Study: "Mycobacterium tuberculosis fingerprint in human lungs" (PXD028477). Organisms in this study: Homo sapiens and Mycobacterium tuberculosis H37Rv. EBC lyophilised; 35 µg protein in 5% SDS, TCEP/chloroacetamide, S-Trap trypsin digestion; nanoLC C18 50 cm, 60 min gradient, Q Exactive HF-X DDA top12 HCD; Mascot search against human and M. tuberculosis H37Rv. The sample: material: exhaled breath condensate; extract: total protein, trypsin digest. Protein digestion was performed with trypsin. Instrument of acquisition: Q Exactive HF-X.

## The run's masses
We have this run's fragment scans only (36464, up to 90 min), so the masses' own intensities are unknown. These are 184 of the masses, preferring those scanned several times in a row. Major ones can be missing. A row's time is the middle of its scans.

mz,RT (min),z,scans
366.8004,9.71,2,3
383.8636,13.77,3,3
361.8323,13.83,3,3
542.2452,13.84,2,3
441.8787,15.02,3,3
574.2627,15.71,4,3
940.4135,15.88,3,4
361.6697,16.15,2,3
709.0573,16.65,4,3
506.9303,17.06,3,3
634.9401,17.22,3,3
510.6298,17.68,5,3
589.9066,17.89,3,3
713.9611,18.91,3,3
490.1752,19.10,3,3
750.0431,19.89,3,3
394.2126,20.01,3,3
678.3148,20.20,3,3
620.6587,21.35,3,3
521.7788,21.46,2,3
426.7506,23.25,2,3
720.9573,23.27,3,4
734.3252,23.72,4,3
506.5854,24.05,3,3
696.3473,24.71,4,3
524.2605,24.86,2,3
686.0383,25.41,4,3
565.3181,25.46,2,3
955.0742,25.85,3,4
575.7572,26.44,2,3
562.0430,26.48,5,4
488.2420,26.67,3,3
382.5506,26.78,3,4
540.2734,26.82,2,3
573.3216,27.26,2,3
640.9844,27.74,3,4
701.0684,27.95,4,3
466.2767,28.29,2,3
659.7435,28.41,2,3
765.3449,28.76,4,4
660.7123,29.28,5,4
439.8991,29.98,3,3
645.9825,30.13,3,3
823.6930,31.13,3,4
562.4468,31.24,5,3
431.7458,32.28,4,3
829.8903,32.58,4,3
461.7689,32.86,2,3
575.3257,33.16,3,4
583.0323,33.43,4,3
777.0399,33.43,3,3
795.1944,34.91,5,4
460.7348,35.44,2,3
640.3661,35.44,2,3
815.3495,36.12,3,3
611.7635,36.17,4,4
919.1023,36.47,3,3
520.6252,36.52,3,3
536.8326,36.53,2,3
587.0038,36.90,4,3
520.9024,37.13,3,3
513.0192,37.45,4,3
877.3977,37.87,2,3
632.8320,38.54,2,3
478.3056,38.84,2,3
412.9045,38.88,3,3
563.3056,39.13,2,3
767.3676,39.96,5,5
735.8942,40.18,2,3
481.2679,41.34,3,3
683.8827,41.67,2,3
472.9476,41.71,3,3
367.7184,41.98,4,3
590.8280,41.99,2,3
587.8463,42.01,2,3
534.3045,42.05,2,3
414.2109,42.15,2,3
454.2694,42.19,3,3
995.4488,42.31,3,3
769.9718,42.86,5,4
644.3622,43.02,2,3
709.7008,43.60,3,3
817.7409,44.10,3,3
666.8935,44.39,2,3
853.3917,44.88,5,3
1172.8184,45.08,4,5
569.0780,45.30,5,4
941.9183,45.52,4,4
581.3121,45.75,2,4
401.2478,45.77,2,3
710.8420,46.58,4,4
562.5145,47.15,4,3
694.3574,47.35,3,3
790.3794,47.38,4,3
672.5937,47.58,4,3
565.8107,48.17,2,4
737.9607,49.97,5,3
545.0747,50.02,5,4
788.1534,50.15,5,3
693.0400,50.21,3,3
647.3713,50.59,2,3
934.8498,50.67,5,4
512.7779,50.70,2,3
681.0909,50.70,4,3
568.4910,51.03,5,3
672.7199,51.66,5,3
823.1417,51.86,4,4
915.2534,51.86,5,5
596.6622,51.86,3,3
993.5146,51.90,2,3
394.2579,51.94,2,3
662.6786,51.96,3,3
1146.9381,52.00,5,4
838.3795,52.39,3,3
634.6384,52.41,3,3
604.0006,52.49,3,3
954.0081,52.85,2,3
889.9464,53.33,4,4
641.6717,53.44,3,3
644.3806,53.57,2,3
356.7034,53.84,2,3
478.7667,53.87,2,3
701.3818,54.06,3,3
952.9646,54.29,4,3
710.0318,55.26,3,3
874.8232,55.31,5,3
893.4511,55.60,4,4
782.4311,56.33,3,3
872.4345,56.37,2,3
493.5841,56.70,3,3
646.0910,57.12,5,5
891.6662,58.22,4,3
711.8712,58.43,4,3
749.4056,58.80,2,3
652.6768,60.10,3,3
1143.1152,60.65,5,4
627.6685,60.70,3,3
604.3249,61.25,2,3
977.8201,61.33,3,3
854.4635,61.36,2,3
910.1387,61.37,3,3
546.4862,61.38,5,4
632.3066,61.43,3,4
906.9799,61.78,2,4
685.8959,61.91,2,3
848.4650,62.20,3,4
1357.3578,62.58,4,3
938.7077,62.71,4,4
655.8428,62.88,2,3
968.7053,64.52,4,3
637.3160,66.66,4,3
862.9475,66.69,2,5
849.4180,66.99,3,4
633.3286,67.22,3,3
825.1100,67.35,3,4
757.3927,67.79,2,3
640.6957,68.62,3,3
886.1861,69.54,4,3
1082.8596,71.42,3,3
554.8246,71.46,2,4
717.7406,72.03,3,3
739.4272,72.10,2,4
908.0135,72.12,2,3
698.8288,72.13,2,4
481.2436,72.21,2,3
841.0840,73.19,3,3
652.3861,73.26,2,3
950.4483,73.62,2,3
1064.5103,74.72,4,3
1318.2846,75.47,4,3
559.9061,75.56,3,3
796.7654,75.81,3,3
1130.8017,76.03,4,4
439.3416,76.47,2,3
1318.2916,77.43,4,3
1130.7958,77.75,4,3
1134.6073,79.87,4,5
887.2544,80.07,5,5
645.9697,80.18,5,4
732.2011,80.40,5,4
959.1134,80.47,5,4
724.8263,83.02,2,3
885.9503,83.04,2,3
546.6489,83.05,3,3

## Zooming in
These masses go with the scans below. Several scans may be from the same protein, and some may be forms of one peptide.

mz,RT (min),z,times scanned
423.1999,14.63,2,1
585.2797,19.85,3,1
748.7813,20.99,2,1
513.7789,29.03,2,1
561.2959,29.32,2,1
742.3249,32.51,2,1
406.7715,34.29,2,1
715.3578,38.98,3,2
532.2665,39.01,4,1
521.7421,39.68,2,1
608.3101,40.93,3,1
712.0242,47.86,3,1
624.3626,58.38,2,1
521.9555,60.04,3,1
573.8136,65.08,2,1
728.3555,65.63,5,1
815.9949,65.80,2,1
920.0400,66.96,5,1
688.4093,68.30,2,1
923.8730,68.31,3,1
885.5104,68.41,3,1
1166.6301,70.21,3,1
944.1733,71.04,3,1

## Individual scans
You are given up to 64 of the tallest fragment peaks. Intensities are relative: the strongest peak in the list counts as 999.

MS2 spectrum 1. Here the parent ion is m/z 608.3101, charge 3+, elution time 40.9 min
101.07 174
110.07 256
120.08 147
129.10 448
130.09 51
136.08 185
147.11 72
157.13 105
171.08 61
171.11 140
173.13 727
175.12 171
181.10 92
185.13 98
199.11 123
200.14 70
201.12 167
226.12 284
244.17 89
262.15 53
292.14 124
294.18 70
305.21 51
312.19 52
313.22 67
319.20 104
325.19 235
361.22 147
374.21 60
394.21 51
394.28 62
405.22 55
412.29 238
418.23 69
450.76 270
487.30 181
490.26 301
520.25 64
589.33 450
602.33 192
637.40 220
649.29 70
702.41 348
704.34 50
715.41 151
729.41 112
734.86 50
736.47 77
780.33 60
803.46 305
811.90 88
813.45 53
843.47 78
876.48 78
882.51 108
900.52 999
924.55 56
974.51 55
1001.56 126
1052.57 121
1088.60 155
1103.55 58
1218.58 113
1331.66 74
Peak assignments: Q immonium 101.07, H immonium 110.07, a2 173.13, y1 175.12, b2 201.12, PGH internal 292.14, y3 374.21, PGHL internal 405.22, y4 487.30, PGHLD internal 520.25, y5 602.33, PGHLDE internal 649.29, y6 715.41, y12++ 734.86, y14++ 811.90, y7 843.47, y8 974.51, y9 1103.55, y10 1218.58, y11 1331.66
What it could be: {"TVPGHLDEMQLDIQAR": 0.99}
Protein: Complement C4-B (C4B, P0C0L5) (or a close relative)

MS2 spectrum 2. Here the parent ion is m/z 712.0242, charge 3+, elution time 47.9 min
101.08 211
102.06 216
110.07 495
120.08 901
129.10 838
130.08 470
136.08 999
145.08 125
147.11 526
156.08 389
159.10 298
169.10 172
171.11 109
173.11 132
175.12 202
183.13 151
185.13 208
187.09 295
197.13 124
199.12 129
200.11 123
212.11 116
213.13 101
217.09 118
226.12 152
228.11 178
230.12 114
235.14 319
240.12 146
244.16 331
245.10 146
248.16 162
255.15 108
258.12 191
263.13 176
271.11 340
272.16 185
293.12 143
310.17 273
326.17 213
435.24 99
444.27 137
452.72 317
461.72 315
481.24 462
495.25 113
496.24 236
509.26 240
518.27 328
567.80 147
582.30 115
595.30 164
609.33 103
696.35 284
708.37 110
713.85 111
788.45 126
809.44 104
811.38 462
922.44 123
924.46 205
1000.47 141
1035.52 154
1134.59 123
Peak assignments: a1 102.06, H immonium 110.07, Y immonium 136.08, y1 156.08, PLD internal 326.17, b8-H2O++ 452.72, b8++ 461.72, y4 481.24, b9-H2O++ 509.26, b9++ 518.27, b10++ 567.80, y6 708.37, b12++ 713.85, b8 922.44, y8 1000.47, b9 1035.52, b10 1134.59
What it could be: {"EGAIHREELVYELNPLDH": 0.90}
Protein: Complement C4-B (C4B, P0C0L5) (or a close relative)

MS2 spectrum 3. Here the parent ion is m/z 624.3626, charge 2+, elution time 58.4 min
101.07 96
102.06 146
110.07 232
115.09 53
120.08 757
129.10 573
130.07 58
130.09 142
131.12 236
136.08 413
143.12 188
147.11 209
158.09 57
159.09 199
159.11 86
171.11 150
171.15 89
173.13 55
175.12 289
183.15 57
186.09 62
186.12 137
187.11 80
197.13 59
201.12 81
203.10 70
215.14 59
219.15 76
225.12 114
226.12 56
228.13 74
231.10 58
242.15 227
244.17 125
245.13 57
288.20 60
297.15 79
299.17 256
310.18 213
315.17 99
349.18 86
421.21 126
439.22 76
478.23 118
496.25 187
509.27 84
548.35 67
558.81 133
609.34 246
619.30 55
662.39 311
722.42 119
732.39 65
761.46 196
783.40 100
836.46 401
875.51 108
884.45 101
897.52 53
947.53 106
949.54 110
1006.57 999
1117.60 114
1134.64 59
Peak assignments: Q immonium 101.07, F immonium 120.08, GI-CO internal 143.12, y1-NH3 158.09, GI internal 171.11, y1 175.12, QG internal 186.09, b2-NH3 225.12, IN internal 228.13, b2 242.15, b3 299.17, y3 349.18, y4 496.25, b5-NH3 509.27, y10-H2O++ 558.81, y5 609.34, y6 722.42, y7 836.46, y8 949.54, y9 1006.57, y10-NH3 1117.60, y10 1134.64
What it could be: {"IQGINLLFSSR": 0.99}
Protein: Complement C4-B (C4B, P0C0L5) (or a close relative)

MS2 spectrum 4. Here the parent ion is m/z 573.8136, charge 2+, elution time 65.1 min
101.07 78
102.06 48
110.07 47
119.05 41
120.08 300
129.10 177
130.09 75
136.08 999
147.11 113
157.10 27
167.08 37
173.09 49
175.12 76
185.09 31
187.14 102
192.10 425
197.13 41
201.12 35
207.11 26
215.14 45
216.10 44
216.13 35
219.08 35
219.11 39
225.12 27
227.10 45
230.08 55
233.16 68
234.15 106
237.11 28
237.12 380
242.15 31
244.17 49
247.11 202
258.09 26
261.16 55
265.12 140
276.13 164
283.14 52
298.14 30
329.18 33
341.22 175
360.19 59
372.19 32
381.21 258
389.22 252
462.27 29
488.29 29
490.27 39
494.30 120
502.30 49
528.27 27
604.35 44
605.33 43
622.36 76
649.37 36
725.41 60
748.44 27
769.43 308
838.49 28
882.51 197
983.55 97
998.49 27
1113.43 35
Peak assignments: Q immonium 101.07, F immonium 120.08, y1-H2O 129.10, y1-NH3 130.09, Y immonium 136.08, y1 147.11, TL-CO internal 187.14, TL-H2O internal 197.13, TL internal 215.14, y2-H2O 216.13, LF-CO internal 233.16, y2 234.15, a2 237.12, QI internal 242.15, b2-H2O 247.11, LF internal 261.16, b2 265.12, FQ internal 276.13, b3-H2O 360.19, y3 381.21, LFQ internal 389.22, TLFQ internal 490.27, y4 494.30, LFQI internal 502.30, y5-H2O 604.35, y5-NH3 605.33, y5 622.36, y6 769.43, y7 882.51, y8 983.55
What it could be: {"YTLFQIFSK": 0.99}
Protein: von Willebrand factor (VWF, P04275)

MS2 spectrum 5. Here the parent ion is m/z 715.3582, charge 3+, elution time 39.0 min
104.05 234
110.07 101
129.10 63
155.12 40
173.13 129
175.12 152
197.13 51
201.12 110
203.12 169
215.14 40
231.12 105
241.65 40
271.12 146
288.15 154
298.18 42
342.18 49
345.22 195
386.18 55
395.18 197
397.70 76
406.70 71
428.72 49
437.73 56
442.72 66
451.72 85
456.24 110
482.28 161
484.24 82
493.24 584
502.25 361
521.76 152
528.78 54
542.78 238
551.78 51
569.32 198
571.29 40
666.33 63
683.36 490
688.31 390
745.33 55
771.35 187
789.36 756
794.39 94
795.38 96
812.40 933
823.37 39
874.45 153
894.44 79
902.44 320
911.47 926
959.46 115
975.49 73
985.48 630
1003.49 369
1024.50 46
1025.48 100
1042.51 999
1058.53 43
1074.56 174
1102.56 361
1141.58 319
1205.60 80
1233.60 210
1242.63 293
Peak assignments: M immonium 104.05, H immonium 110.07, TV-CO internal 173.13, y1 175.12, TI-H2O internal 197.13, TV internal 201.12, VM-CO internal 203.12, TI internal 215.14, VM internal 231.12, y4++ 241.65, b2-NH3 271.12, b2 288.15, y6++ 342.18, y3 345.22, b7-H2O++ 386.18, b7++ 395.18, y7-H2O++ 397.70, y7++ 406.70, b8-H2O++ 442.72, b8++ 451.72, y8++ 456.24, y4 482.28, b9-H2O++ 493.24, b9++ 502.25, y9++ 521.76, b10-H2O++ 542.78, b10++ 551.78, y5 569.32, y10++ 571.29, y6-NH3 666.33, y6 683.36, b6 688.31, b7-H2O 771.35, b7 789.36, y7-H2O 794.39, y7-NH3 795.38, y7 812.40, a8 874.45, y8-NH3 894.44, b8 902.44, y8 911.47, a9 975.49, b18++ 985.48, b9 1003.49, y9-H2O 1024.50, y9-NH3 1025.48, y9 1042.51, a10 1074.56, b10 1102.56, y10 1141.58, a11 1205.60, b11 1233.60, y11 1242.63
What it could be: {"MRPSTDTITVMVENSHGLR": 0.99}
Protein: Complement C4-B (C4B, P0C0L5) (or a close relative)

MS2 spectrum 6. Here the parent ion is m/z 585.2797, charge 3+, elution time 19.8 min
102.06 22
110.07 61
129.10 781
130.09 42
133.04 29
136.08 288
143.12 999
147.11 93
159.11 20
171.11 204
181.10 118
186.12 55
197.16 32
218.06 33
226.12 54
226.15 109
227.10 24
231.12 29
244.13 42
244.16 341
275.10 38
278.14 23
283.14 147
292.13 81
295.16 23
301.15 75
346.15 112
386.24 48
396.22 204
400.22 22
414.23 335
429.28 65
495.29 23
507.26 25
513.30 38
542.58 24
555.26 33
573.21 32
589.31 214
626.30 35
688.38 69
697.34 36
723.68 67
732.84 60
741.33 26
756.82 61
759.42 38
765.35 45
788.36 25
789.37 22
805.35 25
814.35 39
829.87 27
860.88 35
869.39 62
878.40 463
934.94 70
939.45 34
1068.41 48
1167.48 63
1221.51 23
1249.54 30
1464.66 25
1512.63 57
Peak assignments: E immonium 102.06, H immonium 110.07, y4++ 278.14, y14+++ 542.58, y4 555.26, y5 626.30, y6 697.34
What it could be: {"KHEAFESDLAAHQDR": 0.90}
Protein: Alpha-actinin-1 (ACTN1, P12814) (or a close relative)

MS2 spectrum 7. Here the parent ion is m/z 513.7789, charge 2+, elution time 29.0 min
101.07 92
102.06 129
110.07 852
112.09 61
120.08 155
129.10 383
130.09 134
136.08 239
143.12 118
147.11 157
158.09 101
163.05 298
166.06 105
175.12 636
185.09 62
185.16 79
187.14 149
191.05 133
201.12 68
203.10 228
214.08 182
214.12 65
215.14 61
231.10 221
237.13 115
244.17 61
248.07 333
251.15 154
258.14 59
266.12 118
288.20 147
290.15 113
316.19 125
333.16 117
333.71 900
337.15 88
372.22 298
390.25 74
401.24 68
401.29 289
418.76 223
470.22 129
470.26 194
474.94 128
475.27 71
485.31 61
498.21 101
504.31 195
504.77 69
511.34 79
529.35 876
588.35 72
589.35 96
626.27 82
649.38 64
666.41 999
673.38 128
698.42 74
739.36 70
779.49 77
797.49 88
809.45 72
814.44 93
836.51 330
Peak assignments: Q immonium 101.07, H immonium 110.07, R-NH3 immonium 112.09, y1-NH3 158.09, a2 163.05, y1 175.12, b2 191.05, b3 248.07, LH internal 251.15, HQ internal 266.12, y2 288.20, y5++ 333.71, y6++ 390.25, y3 401.29, y7++ 418.76, a5 470.22, y8++ 470.26, b5 498.21, parent-H2O++ 504.77, y4-H2O 511.34, y4 529.35, b6 626.27, y5-NH3 649.38, y5 666.41, b7 739.36, y6 779.49, y7 836.51
What it could be: {"SCGLHQLLR": 0.99}
Protein: Complement C4-B (C4B, P0C0L5) (or a close relative)

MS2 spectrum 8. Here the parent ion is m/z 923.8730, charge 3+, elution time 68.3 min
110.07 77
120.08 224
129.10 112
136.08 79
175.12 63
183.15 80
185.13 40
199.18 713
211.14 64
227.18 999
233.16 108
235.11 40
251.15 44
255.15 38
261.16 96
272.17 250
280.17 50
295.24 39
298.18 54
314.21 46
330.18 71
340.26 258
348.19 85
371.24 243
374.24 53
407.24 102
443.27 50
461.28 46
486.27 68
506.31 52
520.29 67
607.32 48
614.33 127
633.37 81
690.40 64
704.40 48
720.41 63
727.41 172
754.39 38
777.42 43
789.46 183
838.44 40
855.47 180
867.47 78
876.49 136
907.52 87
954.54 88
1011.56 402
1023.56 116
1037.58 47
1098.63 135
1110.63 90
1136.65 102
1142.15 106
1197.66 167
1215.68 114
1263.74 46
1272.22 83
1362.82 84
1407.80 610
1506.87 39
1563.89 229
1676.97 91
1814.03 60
Peak assignments: H immonium 110.07, F immonium 120.08, y1 175.12, PL-CO internal 183.15, a2 199.18, PL internal 211.14, b2 227.18, LF-CO internal 233.16, FS internal 235.11, HL internal 251.15, y2-NH3 255.15, LF internal 261.16, y2 272.17, PLS-H2O internal 280.17, PLS internal 298.18, LFS-H2O internal 330.18, b3 340.26, LFS internal 348.19, y3 371.24, LLF internal 374.24, VHLG internal 407.24, LLFS internal 461.28, y4 486.27, PSVVH internal 520.29, y5 614.33, PSVVHL internal 633.37, y13++ 704.40, y6 727.41, y7-NH3 838.44, y7 855.47, y17++ 907.52, y8 954.54, y9 1011.56, y21++ 1098.63, y10 1110.63, y22++ 1142.15, y11 1197.66, y23++ 1215.68, b12 1263.74, y24++ 1272.22, b13 1362.82, y13 1407.80, y14 1506.87, y15 1563.89, y16 1676.97, y17 1814.03
What it could be: {"LLLFSPSVVHLGVPLSVGVQLQDVPR": 0.99}
Protein: Complement C4-B (C4B, P0C0L5) (or a close relative)

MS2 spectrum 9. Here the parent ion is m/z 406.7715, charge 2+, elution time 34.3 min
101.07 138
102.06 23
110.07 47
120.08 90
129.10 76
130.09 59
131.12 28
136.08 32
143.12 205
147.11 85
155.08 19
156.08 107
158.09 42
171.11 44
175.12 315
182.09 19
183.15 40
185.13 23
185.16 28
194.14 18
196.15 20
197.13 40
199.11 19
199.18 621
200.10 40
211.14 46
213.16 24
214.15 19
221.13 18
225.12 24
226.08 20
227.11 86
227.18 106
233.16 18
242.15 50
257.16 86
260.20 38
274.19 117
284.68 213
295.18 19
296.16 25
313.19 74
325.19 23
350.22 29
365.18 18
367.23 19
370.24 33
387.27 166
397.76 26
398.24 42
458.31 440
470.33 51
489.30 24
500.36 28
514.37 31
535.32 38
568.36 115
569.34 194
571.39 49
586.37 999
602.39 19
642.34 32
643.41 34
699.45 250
Peak assignments: Q immonium 101.07, y1-NH3 158.09, y1 175.12, AL internal 185.13, LV-CO internal 185.16, a2 199.18, QA internal 200.10, LV internal 213.16, LQ-CO internal 214.15, b2 227.18, LQ internal 242.15, y2-NH3 257.16, y2 274.19, LQA internal 313.19, y3-NH3 370.24, y3 387.27, y4 458.31, y5-NH3 569.34, y5 586.37, y6 699.45
What it could be: {"LLQALVR": 0.99}
Protein: Complement C4-B (C4B, P0C0L5) (or a close relative)

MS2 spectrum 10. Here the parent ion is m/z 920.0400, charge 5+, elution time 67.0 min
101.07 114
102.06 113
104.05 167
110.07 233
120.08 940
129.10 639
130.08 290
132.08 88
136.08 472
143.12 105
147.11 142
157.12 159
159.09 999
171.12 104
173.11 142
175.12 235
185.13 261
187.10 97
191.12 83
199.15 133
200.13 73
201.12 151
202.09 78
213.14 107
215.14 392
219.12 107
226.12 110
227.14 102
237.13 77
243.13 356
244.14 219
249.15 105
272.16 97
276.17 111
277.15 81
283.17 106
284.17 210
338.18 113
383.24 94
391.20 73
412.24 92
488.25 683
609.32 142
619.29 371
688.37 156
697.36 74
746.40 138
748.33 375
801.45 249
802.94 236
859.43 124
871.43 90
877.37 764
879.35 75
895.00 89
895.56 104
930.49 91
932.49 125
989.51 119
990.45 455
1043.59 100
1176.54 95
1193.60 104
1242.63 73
Peak assignments: E immonium 102.06, M immonium 104.05, H immonium 110.07, Y immonium 136.08, W immonium 159.09, y1 175.12, a2 215.14, PQ internal 226.12, b2 243.13, YL internal 277.15, y3 391.20, y4 488.25, y5 619.29, PGKEYL internal 688.37, y6 748.33, y7 877.37, b8 930.49, y8 990.45, b9 1043.59, y9 1176.54
What it could be: {"LEPGKEYLIMGLDGATYDLEGHPQYLLDSNSWIEEMPSER": 0.90}
Protein: Complement C4-B (C4B, P0C0L5) (or a close relative)

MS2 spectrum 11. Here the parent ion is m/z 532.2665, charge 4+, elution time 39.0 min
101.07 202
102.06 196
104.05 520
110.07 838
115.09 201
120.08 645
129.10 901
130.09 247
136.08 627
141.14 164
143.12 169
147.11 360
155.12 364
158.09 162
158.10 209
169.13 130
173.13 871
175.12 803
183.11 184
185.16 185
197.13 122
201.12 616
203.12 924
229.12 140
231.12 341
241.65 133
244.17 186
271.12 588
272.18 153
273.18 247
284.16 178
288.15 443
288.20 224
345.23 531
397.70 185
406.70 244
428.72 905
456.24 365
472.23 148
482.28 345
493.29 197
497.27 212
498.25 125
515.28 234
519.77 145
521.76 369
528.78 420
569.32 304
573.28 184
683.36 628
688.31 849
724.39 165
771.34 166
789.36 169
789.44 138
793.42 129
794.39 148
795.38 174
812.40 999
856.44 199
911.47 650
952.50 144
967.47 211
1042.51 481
Compared with scan 5, the neutral mass is about 18.02 Da lighter. Shared peaks include scan 5's y5, y6, y7, y7++, y8, y8++, y9 and y9++.
Peak assignments: E immonium 102.06, M immonium 104.05, H immonium 110.07, T[-18.0106]V-CO internal 155.12, y1-NH3 158.09, IT[-18.0106]-CO internal 169.13, y1 175.12, T[-18.0106]V internal 183.11, IT[-18.0106] internal 197.13, VE-CO internal 201.12, VM-CO internal 203.12, VE internal 229.12, VM internal 231.12, y4++ 241.65, b2-NH3 271.12, b2 288.15, y2 288.20, y3 345.23, y7-H2O++ 397.70, y7++ 406.70, y8++ 456.24, b4 472.23, y4 482.28, y9++ 521.76, y5 569.32, b5 573.28, y6 683.36, b6 688.31, b7-H2O 771.34, b7 789.36, y7-H2O 794.39, y7-NH3 795.38, y7 812.40, y8 911.47, b9-H2O 967.47, y9 1042.51
What it could be: {"MRPSTDTIT[-18.0106]VMVENSHGLR": 0.80, "MRPSTDT[-18.0106]ITVMVENSHGLR": 0.10, "something else": 0.10}
The peaks do not settle the modification site.
Protein: Complement C4-B (C4B, P0C0L5) (or a close relative)

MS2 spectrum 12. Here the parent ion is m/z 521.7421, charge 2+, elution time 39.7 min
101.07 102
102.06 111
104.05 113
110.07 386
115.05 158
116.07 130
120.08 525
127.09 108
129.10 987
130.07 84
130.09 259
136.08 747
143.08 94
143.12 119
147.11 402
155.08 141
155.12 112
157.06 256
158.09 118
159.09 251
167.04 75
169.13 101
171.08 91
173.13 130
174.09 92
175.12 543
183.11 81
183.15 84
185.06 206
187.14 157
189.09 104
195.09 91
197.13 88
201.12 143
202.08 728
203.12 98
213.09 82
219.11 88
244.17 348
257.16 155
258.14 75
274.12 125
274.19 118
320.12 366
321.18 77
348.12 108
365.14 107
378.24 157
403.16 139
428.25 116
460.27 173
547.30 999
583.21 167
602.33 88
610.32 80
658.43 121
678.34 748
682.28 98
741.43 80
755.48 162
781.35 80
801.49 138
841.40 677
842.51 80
Peak assignments: M immonium 104.05, Y immonium 136.08, y1-NH3 158.09, W immonium 159.09, a2 174.09, y1 175.12, b2-NH3 185.06, b2 202.08, y2-NH3 257.16, SW internal 274.12, y2 274.19, b3-NH3 348.12, b3 365.14, y3 460.27, y4 547.30, y5 678.34, y6 841.40
What it could be: {"SNYMSWVR": 0.99}
Protein: Immunoglobulin heavy variable 3-53 (IGHV3-53, P01767) (or a close relative)

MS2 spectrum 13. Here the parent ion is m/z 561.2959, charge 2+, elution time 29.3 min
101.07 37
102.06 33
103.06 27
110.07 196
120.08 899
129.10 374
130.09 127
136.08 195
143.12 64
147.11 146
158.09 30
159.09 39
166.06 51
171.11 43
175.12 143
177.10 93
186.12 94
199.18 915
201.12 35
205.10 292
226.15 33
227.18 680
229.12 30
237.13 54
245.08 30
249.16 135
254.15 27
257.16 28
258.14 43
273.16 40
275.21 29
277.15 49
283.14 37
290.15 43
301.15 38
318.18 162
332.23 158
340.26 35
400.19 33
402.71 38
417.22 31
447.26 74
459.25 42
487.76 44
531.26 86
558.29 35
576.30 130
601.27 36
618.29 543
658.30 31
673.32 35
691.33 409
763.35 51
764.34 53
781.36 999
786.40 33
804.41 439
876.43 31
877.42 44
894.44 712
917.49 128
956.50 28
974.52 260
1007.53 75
Peak assignments: E immonium 102.06, F immonium 120.08, y1-H2O 129.10, y1-NH3 130.09, y1 147.11, a2 177.10, b2 205.10, y2 275.21, DGK internal 301.15, b3 318.18, y3 332.23, y7++ 402.71, y4 447.26, y8++ 459.25, y9++ 487.76, y5-H2O 558.29, y5 576.30, y6-H2O 673.32, y6 691.33, y7-H2O 786.40, y7 804.41, y8 917.49, y9-H2O 956.50, y9 974.52
What it could be: {"FGLLDEDGKK": 0.99}
Protein: Complement C4-B (C4B, P0C0L5) (or a close relative)

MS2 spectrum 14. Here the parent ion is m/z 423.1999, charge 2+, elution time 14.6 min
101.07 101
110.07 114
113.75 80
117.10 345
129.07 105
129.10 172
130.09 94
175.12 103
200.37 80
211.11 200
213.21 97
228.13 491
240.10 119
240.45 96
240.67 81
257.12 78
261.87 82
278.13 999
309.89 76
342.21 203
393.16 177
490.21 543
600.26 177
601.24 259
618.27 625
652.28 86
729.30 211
Peak assignments: Q immonium 101.07, y1 175.12, b2-NH3 211.11, b2 228.13, QQ internal 257.12, y2 278.13, y3 393.16, y4 490.21, y5-H2O 600.26, y5-NH3 601.24, y5 618.27, y6-NH3 729.30
What it could be: {"VQQPDCR": 0.99}
Protein: Complement C4-B (C4B, P0C0L5) (or a close relative)

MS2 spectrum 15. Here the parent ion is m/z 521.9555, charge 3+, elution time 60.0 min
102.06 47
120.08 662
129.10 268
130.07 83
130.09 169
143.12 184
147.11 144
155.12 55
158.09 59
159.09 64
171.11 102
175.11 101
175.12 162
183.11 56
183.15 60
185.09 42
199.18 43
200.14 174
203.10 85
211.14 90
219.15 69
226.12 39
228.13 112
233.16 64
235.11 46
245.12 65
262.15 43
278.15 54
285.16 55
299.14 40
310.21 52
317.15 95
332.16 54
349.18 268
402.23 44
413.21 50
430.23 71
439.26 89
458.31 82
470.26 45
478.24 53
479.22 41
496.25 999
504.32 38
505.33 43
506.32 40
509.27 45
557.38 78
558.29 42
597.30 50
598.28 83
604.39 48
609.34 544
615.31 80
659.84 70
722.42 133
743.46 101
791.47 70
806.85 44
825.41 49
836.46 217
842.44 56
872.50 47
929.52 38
Against scan 3, the neutral mass is about 316.13 Da heavier. Recurring here: that scan's y1, y3, y4, y5, y6 and y7. Shifted by that mass: scan 3's b2 to 558.29 (b5 here), b3 to 615.31 (b6 here).
Peak assignments: F immonium 120.08, GI-CO internal 143.12, y1-NH3 158.09, GI internal 171.11, a2 175.11, y1 175.12, b2-H2O 185.09, NI-CO internal 200.14, b2 203.10, NI internal 228.13, FS internal 235.11, y2-NH3 245.12, y2 262.15, GIN internal 285.16, b3-H2O 299.14, b3 317.15, y3-NH3 332.16, y3 349.18, a4 402.23, NIQG internal 413.21, b4 430.23, y4-H2O 478.24, y4-NH3 479.22, y4 496.25, b5 558.29, b6-H2O 597.30, b6-NH3 598.28, y5 609.34, b6 615.31, y6 722.42, b8-NH3 825.41, y7 836.46, b8 842.44
What it could be: {"TTNIQGINLLFSSR": 0.99}
Protein: Complement C4-B (C4B, P0C0L5) (or a close relative)

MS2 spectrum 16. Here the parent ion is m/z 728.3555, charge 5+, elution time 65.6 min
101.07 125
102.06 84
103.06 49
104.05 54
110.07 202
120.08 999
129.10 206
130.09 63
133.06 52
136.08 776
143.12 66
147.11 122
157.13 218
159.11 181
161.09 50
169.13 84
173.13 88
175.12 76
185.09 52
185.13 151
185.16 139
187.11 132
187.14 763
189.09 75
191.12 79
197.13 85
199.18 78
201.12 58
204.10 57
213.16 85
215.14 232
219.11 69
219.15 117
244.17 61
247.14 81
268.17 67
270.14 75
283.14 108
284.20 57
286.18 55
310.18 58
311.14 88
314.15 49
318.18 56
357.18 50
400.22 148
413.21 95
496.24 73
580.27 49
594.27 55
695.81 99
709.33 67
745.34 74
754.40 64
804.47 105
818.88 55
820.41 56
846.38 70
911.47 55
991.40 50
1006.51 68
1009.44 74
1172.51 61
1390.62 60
Peak assignments: H immonium 110.07, F immonium 120.08, y1 133.06, Y immonium 136.08, LA-CO internal 157.13, SV-CO internal 159.11, TS-CO internal 161.09, PS internal 185.09, LA internal 185.13, SV internal 187.11, a2 187.14, TS internal 189.09, AF-CO internal 191.12, b2-H2O 197.13, y2 204.10, b2 215.14, AF internal 219.11, VF-CO internal 219.15, VF internal 247.14, PVA internal 268.17, FY-CO internal 283.14, VSV internal 286.18, FY internal 311.14, FVA internal 318.18, y4 400.22, y12++ 695.81, y7 709.33, y13++ 745.34, b14++ 754.40, y14++ 818.88, y8 846.38, y9 1009.44, y10 1172.51, y12 1390.62
What it could be: {"TLTSVSVFVDHHLAPSFYFVAFYYHGDHPVAN": 0.90}
Protein: Complement C4-B (C4B, P0C0L5) (or a close relative)

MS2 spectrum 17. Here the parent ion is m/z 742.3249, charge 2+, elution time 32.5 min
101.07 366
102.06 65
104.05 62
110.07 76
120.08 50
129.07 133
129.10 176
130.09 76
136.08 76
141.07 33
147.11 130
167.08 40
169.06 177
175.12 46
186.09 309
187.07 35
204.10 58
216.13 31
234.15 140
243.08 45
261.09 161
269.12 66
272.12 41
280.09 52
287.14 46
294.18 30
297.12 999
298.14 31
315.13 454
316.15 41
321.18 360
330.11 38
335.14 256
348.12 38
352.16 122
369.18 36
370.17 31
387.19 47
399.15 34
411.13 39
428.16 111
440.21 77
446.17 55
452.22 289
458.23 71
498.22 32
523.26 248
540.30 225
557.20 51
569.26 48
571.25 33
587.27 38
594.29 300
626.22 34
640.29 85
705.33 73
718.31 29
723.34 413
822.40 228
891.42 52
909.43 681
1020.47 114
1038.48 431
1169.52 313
Peak assignments: Q immonium 101.07, a1 102.06, M immonium 104.05, y1-H2O 129.10, y1-NH3 130.09, y1 147.11, b2-H2O 169.06, GQ internal 186.09, b2 187.07, y2-H2O 216.13, y2 234.15, ME-H2O internal 243.08, ME internal 261.09, EAA internal 272.12, a3 287.14, b3-H2O 297.12, ESV-H2O internal 298.14, b3 315.13, ESV internal 316.15, y3 321.18, MES-H2O internal 330.11, MES internal 348.12, SVEA internal 387.19, b4-H2O 428.16, b4 446.17, y4 452.22, y5 523.26, b5-H2O 557.20, y6 594.29, y12-H2O++ 640.29, y7-H2O 705.33, y7 723.34, y8 822.40, y9-H2O 891.42, y9 909.43, y10-H2O 1020.47, y10 1038.48, y11 1169.52
What it could be: {"EGQMESVEAAMSSK": 0.99}
Protein: Thyroxine-binding globulin (SERPINA7, P05543)

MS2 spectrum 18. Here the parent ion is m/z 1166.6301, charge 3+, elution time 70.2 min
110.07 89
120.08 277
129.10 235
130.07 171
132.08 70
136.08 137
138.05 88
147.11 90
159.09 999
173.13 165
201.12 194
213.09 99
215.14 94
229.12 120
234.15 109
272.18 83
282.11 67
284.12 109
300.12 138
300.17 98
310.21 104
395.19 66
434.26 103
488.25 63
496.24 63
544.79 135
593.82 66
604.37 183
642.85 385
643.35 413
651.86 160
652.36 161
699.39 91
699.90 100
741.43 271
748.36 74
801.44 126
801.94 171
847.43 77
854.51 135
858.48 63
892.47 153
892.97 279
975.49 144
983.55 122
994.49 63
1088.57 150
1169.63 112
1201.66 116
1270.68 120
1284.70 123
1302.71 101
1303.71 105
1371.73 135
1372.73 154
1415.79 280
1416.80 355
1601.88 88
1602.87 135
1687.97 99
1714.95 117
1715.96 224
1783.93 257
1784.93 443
Peak assignments: H immonium 110.07, F immonium 120.08, y1-H2O 129.10, y1 147.11, W immonium 159.09, a2 201.12, PD internal 213.09, LT internal 215.14, b2 229.12, y2 234.15, LW-CO internal 272.18, PDS-H2O internal 282.11, PDS internal 300.12, LW internal 300.17, y4 434.26, b8++ 488.25, b9++ 544.79, y6 604.37, b11-H2O++ 642.85, b11-H2O++ M+1 643.35, b11++ 651.86, b11++ M+1 652.36, b12-H2O++ 699.39, b12-H2O++ M+1 699.90, y7 741.43, b13++ 801.44, b13++ M+1 801.94, b7 847.43, y8 854.51, y16++ 892.47, y16++ M+1 892.97, b8 975.49, y9 983.55, b9 1088.57, y10 1169.63, b10 1201.66, y11 1270.68, b11-H2O 1284.70, b11 1302.71, b11 M+1 1303.71, y12 1371.73, y12 M+1 1372.73, b12 1415.79, b12 M+1 1416.80, b13 1601.88, b13 M+1 1602.87, b14 1714.95, b14 M+1 1715.96, y16 1783.93, y16 M+1 1784.93
What it could be: {"VETVDRFQILTLWLPDSLTTWEIHGLSLSK": 0.99}
Protein: Complement C4-B (C4B, P0C0L5) (or a close relative)

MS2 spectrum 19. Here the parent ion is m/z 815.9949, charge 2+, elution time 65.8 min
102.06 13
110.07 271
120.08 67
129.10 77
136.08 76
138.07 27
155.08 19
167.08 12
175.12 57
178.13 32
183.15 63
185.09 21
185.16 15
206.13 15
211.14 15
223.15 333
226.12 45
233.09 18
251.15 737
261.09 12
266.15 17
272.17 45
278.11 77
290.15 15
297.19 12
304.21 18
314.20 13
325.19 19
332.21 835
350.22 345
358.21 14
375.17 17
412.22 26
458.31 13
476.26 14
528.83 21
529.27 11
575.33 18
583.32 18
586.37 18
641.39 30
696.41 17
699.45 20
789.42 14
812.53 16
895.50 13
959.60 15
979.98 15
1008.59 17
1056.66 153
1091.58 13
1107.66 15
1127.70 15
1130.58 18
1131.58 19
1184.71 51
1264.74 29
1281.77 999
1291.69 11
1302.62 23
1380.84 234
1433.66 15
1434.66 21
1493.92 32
Compared with scan 9, this peptide measures about 818.45 Da heavier. Recurring here: that scan's y1, y4, y5 and y6.
Peak assignments: H immonium 110.07, F immonium 120.08, PG internal 155.08, y1 175.12, a2 223.15, PGA internal 226.12, b2 251.15, VPGA internal 325.19, b3-H2O 332.21, b3 350.22, PFL internal 358.21, y4 458.31, y9++ 528.83, b6 575.33, PGAPFL internal 583.32, y5 586.37, y12++ 641.39, y6 699.45, y7 812.53, y8 959.60, y9 1056.66, y10 1127.70, y11 1184.71, y12-NH3 1264.74, y12 1281.77, y13 1380.84, y14 1493.92
What it could be: {"HLVPGAPFLLQALVR": 0.99}
Protein: Complement C4-B (C4B, P0C0L5) (or a close relative)

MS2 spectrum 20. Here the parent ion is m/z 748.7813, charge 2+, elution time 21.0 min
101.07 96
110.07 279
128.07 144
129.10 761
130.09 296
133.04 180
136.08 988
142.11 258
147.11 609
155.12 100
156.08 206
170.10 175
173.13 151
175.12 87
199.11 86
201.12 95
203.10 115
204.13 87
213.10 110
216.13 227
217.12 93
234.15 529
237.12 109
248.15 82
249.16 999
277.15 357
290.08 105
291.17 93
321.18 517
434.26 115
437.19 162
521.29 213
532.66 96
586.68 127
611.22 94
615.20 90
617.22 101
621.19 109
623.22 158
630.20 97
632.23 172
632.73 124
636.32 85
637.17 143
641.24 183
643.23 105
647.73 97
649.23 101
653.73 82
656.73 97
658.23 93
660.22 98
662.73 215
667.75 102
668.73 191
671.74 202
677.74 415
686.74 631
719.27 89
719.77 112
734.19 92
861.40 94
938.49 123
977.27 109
Peak assignments: no ion series assigned
What it could be: none found

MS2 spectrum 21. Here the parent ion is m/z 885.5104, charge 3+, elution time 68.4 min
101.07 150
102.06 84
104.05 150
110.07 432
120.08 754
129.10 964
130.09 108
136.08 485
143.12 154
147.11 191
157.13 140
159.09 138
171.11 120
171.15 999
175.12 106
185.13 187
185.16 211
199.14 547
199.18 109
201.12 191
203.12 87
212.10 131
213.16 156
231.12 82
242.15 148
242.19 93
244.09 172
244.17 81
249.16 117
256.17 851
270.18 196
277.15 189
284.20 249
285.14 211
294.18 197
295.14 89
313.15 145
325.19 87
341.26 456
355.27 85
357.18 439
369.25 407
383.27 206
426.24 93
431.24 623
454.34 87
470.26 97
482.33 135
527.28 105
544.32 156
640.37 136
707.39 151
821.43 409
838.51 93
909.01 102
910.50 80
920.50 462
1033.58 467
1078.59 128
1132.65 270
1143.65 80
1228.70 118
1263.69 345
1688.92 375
Peak assignments: Q immonium 101.07, M immonium 104.05, H immonium 110.07, F immonium 120.08, y1-H2O 129.10, y1-NH3 130.09, Y immonium 136.08, GL-CO internal 143.12, y1 147.11, GL internal 171.11, a2 171.15, VL-CO internal 185.16, b2 199.14, MV-CO internal 203.12, PN internal 212.10, VL internal 213.16, MV internal 231.12, IQ internal 242.15, LK internal 242.19, QD internal 244.09, b3 256.17, VGL internal 270.18, y2-NH3 277.15, GLI internal 284.20, HF internal 285.14, y2 294.18, PNT-H2O internal 295.14, PNT internal 313.15, a4 341.26, IQD internal 357.18, b4 369.25, VGLI internal 383.27, PNTI internal 426.24, y3 431.24, a5 454.34, LIQD internal 470.26, b5 482.33, y4 544.32, y5 707.39, y6 821.43, b8 838.51, y15++ 909.01, y7 920.50, y8 1033.58, y18-NH3++ 1078.59, y9 1132.65, y19++ 1143.65, y21++ 1228.70, y10 1263.69, y14 1688.92
What it could be: {"VVGLIQDLKPNTIMVLVNYIHFK": 0.99}
Protein: Thyroxine-binding globulin (SERPINA7, P05543)

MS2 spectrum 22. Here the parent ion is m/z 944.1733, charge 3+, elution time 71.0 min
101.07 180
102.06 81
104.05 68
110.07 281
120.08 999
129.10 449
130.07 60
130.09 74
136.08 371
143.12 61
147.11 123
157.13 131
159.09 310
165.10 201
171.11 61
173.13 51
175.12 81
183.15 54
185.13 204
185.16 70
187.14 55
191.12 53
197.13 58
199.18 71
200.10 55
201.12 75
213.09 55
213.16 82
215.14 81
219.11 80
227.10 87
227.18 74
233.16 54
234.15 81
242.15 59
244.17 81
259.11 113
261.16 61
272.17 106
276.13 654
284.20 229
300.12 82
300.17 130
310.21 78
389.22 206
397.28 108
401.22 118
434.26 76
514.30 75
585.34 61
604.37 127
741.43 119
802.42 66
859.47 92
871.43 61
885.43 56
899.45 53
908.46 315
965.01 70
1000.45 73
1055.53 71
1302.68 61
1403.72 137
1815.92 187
Against scan 18, this peptide measures about 667.37 Da lighter. Shared peaks include that scan's y1, y2, y4, y6 and y7.
Peak assignments: Q immonium 101.07, E immonium 102.06, H immonium 110.07, F immonium 120.08, y1-H2O 129.10, y1-NH3 130.09, GL-CO internal 143.12, y1 147.11, W immonium 159.09, GL internal 171.11, SL-CO internal 173.13, LT-CO internal 187.14, LT-H2O internal 197.13, IL-CO internal 199.18, SL internal 201.12, PD internal 213.09, LT internal 215.14, IL internal 227.18, y2 234.15, QI internal 242.15, b2-NH3 259.11, LW-CO internal 272.17, b2 276.13, PDS internal 300.12, LW internal 300.17, b3 389.22, TLW internal 401.22, y4 434.26, LTLW internal 514.30, b5-H2O 585.34, y6 604.37, y7 741.43, y14++ 802.42, y16-H2O++ 899.45, y16++ 908.46, y17++ 965.01, y11 1302.68, y12 1403.72, y16 1815.92
What it could be: {"FQILTLWLPDSLTTW[+31.9898]EIHGLSLSK": 0.85, "something else": 0.15}
Protein: Complement C4-B (C4B, P0C0L5) (or a close relative)

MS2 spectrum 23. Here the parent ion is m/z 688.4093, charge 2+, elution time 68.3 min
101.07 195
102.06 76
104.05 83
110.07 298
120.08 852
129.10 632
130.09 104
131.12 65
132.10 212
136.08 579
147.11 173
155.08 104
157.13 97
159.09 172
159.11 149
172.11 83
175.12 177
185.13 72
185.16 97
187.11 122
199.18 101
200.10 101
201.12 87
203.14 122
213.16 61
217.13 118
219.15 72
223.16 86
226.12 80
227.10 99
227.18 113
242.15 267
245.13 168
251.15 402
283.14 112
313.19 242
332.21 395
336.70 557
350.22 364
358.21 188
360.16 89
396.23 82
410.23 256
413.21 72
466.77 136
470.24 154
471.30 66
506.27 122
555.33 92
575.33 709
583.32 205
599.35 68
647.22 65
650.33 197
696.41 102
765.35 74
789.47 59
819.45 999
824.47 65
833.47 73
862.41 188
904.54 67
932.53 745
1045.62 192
Compared with scan 19, this peptide measures about 255.17 Da lighter. Shared peaks include that scan's b2, b3 and b6. Shifted by that mass: scan 19's y4 to 203.14 (y2 here).
Peak assignments: Q immonium 101.07, H immonium 110.07, F immonium 120.08, y1 132.10, PG internal 155.08, QA-CO internal 172.11, y2-H2O 185.13, LV-CO internal 185.16, LL-CO internal 199.18, QA internal 200.10, y2 203.14, LV internal 213.16, PF-CO internal 217.13, a2 223.16, PGA internal 226.12, LL internal 227.18, LQ internal 242.15, PF internal 245.13, b2 251.15, y3-H2O 313.19, b3-H2O 332.21, b7++ 336.70, b3 350.22, PFL internal 358.21, b8++ 410.23, b9++ 466.77, PGAPF internal 470.24, PFLL internal 471.30, b6 575.33, PGAPFL internal 583.32, PFLLQ internal 599.35, b8 819.45, a9 904.54, b9 932.53, b10 1045.62
What it could be: {"HLVPGAPFLLQAL": 0.99}
Protein: Complement C4-B (C4B, P0C0L5) (or a close relative)

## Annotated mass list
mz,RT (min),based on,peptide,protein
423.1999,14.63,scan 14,VQQPDCR,C4B (or a close relative)
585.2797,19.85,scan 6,KHEAFESDLAAHQDR,ACTN1 (or a close relative)
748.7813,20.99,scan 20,unassigned,-
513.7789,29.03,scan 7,SCGLHQLLR,C4B (or a close relative)
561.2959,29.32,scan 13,FGLLDEDGKK,C4B (or a close relative)
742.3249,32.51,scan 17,EGQMESVEAAMSSK,SERPINA7
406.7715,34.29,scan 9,LLQALVR,C4B (or a close relative)
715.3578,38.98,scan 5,MRPSTDTITVMVENSHGLR,C4B (or a close relative)
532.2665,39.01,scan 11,MRPSTDTIT[-18.0106]VMVENSHGLR (site uncertain),C4B (or a close relative)
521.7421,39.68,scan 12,SNYMSWVR,IGHV3-53 (or a close relative)
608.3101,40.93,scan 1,TVPGHLDEMQLDIQAR,C4B (or a close relative)
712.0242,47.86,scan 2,EGAIHREELVYELNPLDH,C4B (or a close relative)
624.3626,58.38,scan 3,IQGINLLFSSR,C4B (or a close relative)
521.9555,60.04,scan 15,TTNIQGINLLFSSR,C4B (or a close relative)
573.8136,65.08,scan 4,YTLFQIFSK,VWF
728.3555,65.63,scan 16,TLTSVSVFVDHHLAPSFYFVAFYYHGDHPVAN,C4B (or a close relative)
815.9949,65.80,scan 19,HLVPGAPFLLQALVR,C4B (or a close relative)
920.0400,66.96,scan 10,LEPGKEYLIMGLDGATYDLEGHPQYLLDSNSWIEEMPSER,C4B (or a close relative)
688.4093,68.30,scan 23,HLVPGAPFLLQAL,C4B (or a close relative)
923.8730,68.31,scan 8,LLLFSPSVVHLGVPLSVGVQLQDVPR,C4B (or a close relative)
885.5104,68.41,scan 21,VVGLIQDLKPNTIMVLVNYIHFK,SERPINA7
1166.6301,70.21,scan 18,VETVDRFQILTLWLPDSLTTWEIHGLSLSK,C4B (or a close relative)
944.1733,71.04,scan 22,FQILTLWLPDSLTTW[+31.9898]EIHGLSLSK,C4B (or a close relative)

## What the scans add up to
- Scans 1, 2, 3, 5, 7, 8, 9, 10, 11, 13, 14, 15, 16, 18, 19, 22 and 23: 16 peptides of Complement C4-B (C4B, P0C0L5). These scans cover residues 23-48, 96-104, 124-137, 167-185, 254-269, 284-293, 377-391, 525-556, 723-729, 786-815, 936-953 and 1677-1716 of its 1744 residues. Each could also come from a close relative.
- Scans 17 and 21: 2 peptides of Thyroxine-binding globulin (SERPINA7, P05543). These scans cover residues 185-207 and 274-287 of its 415 residues.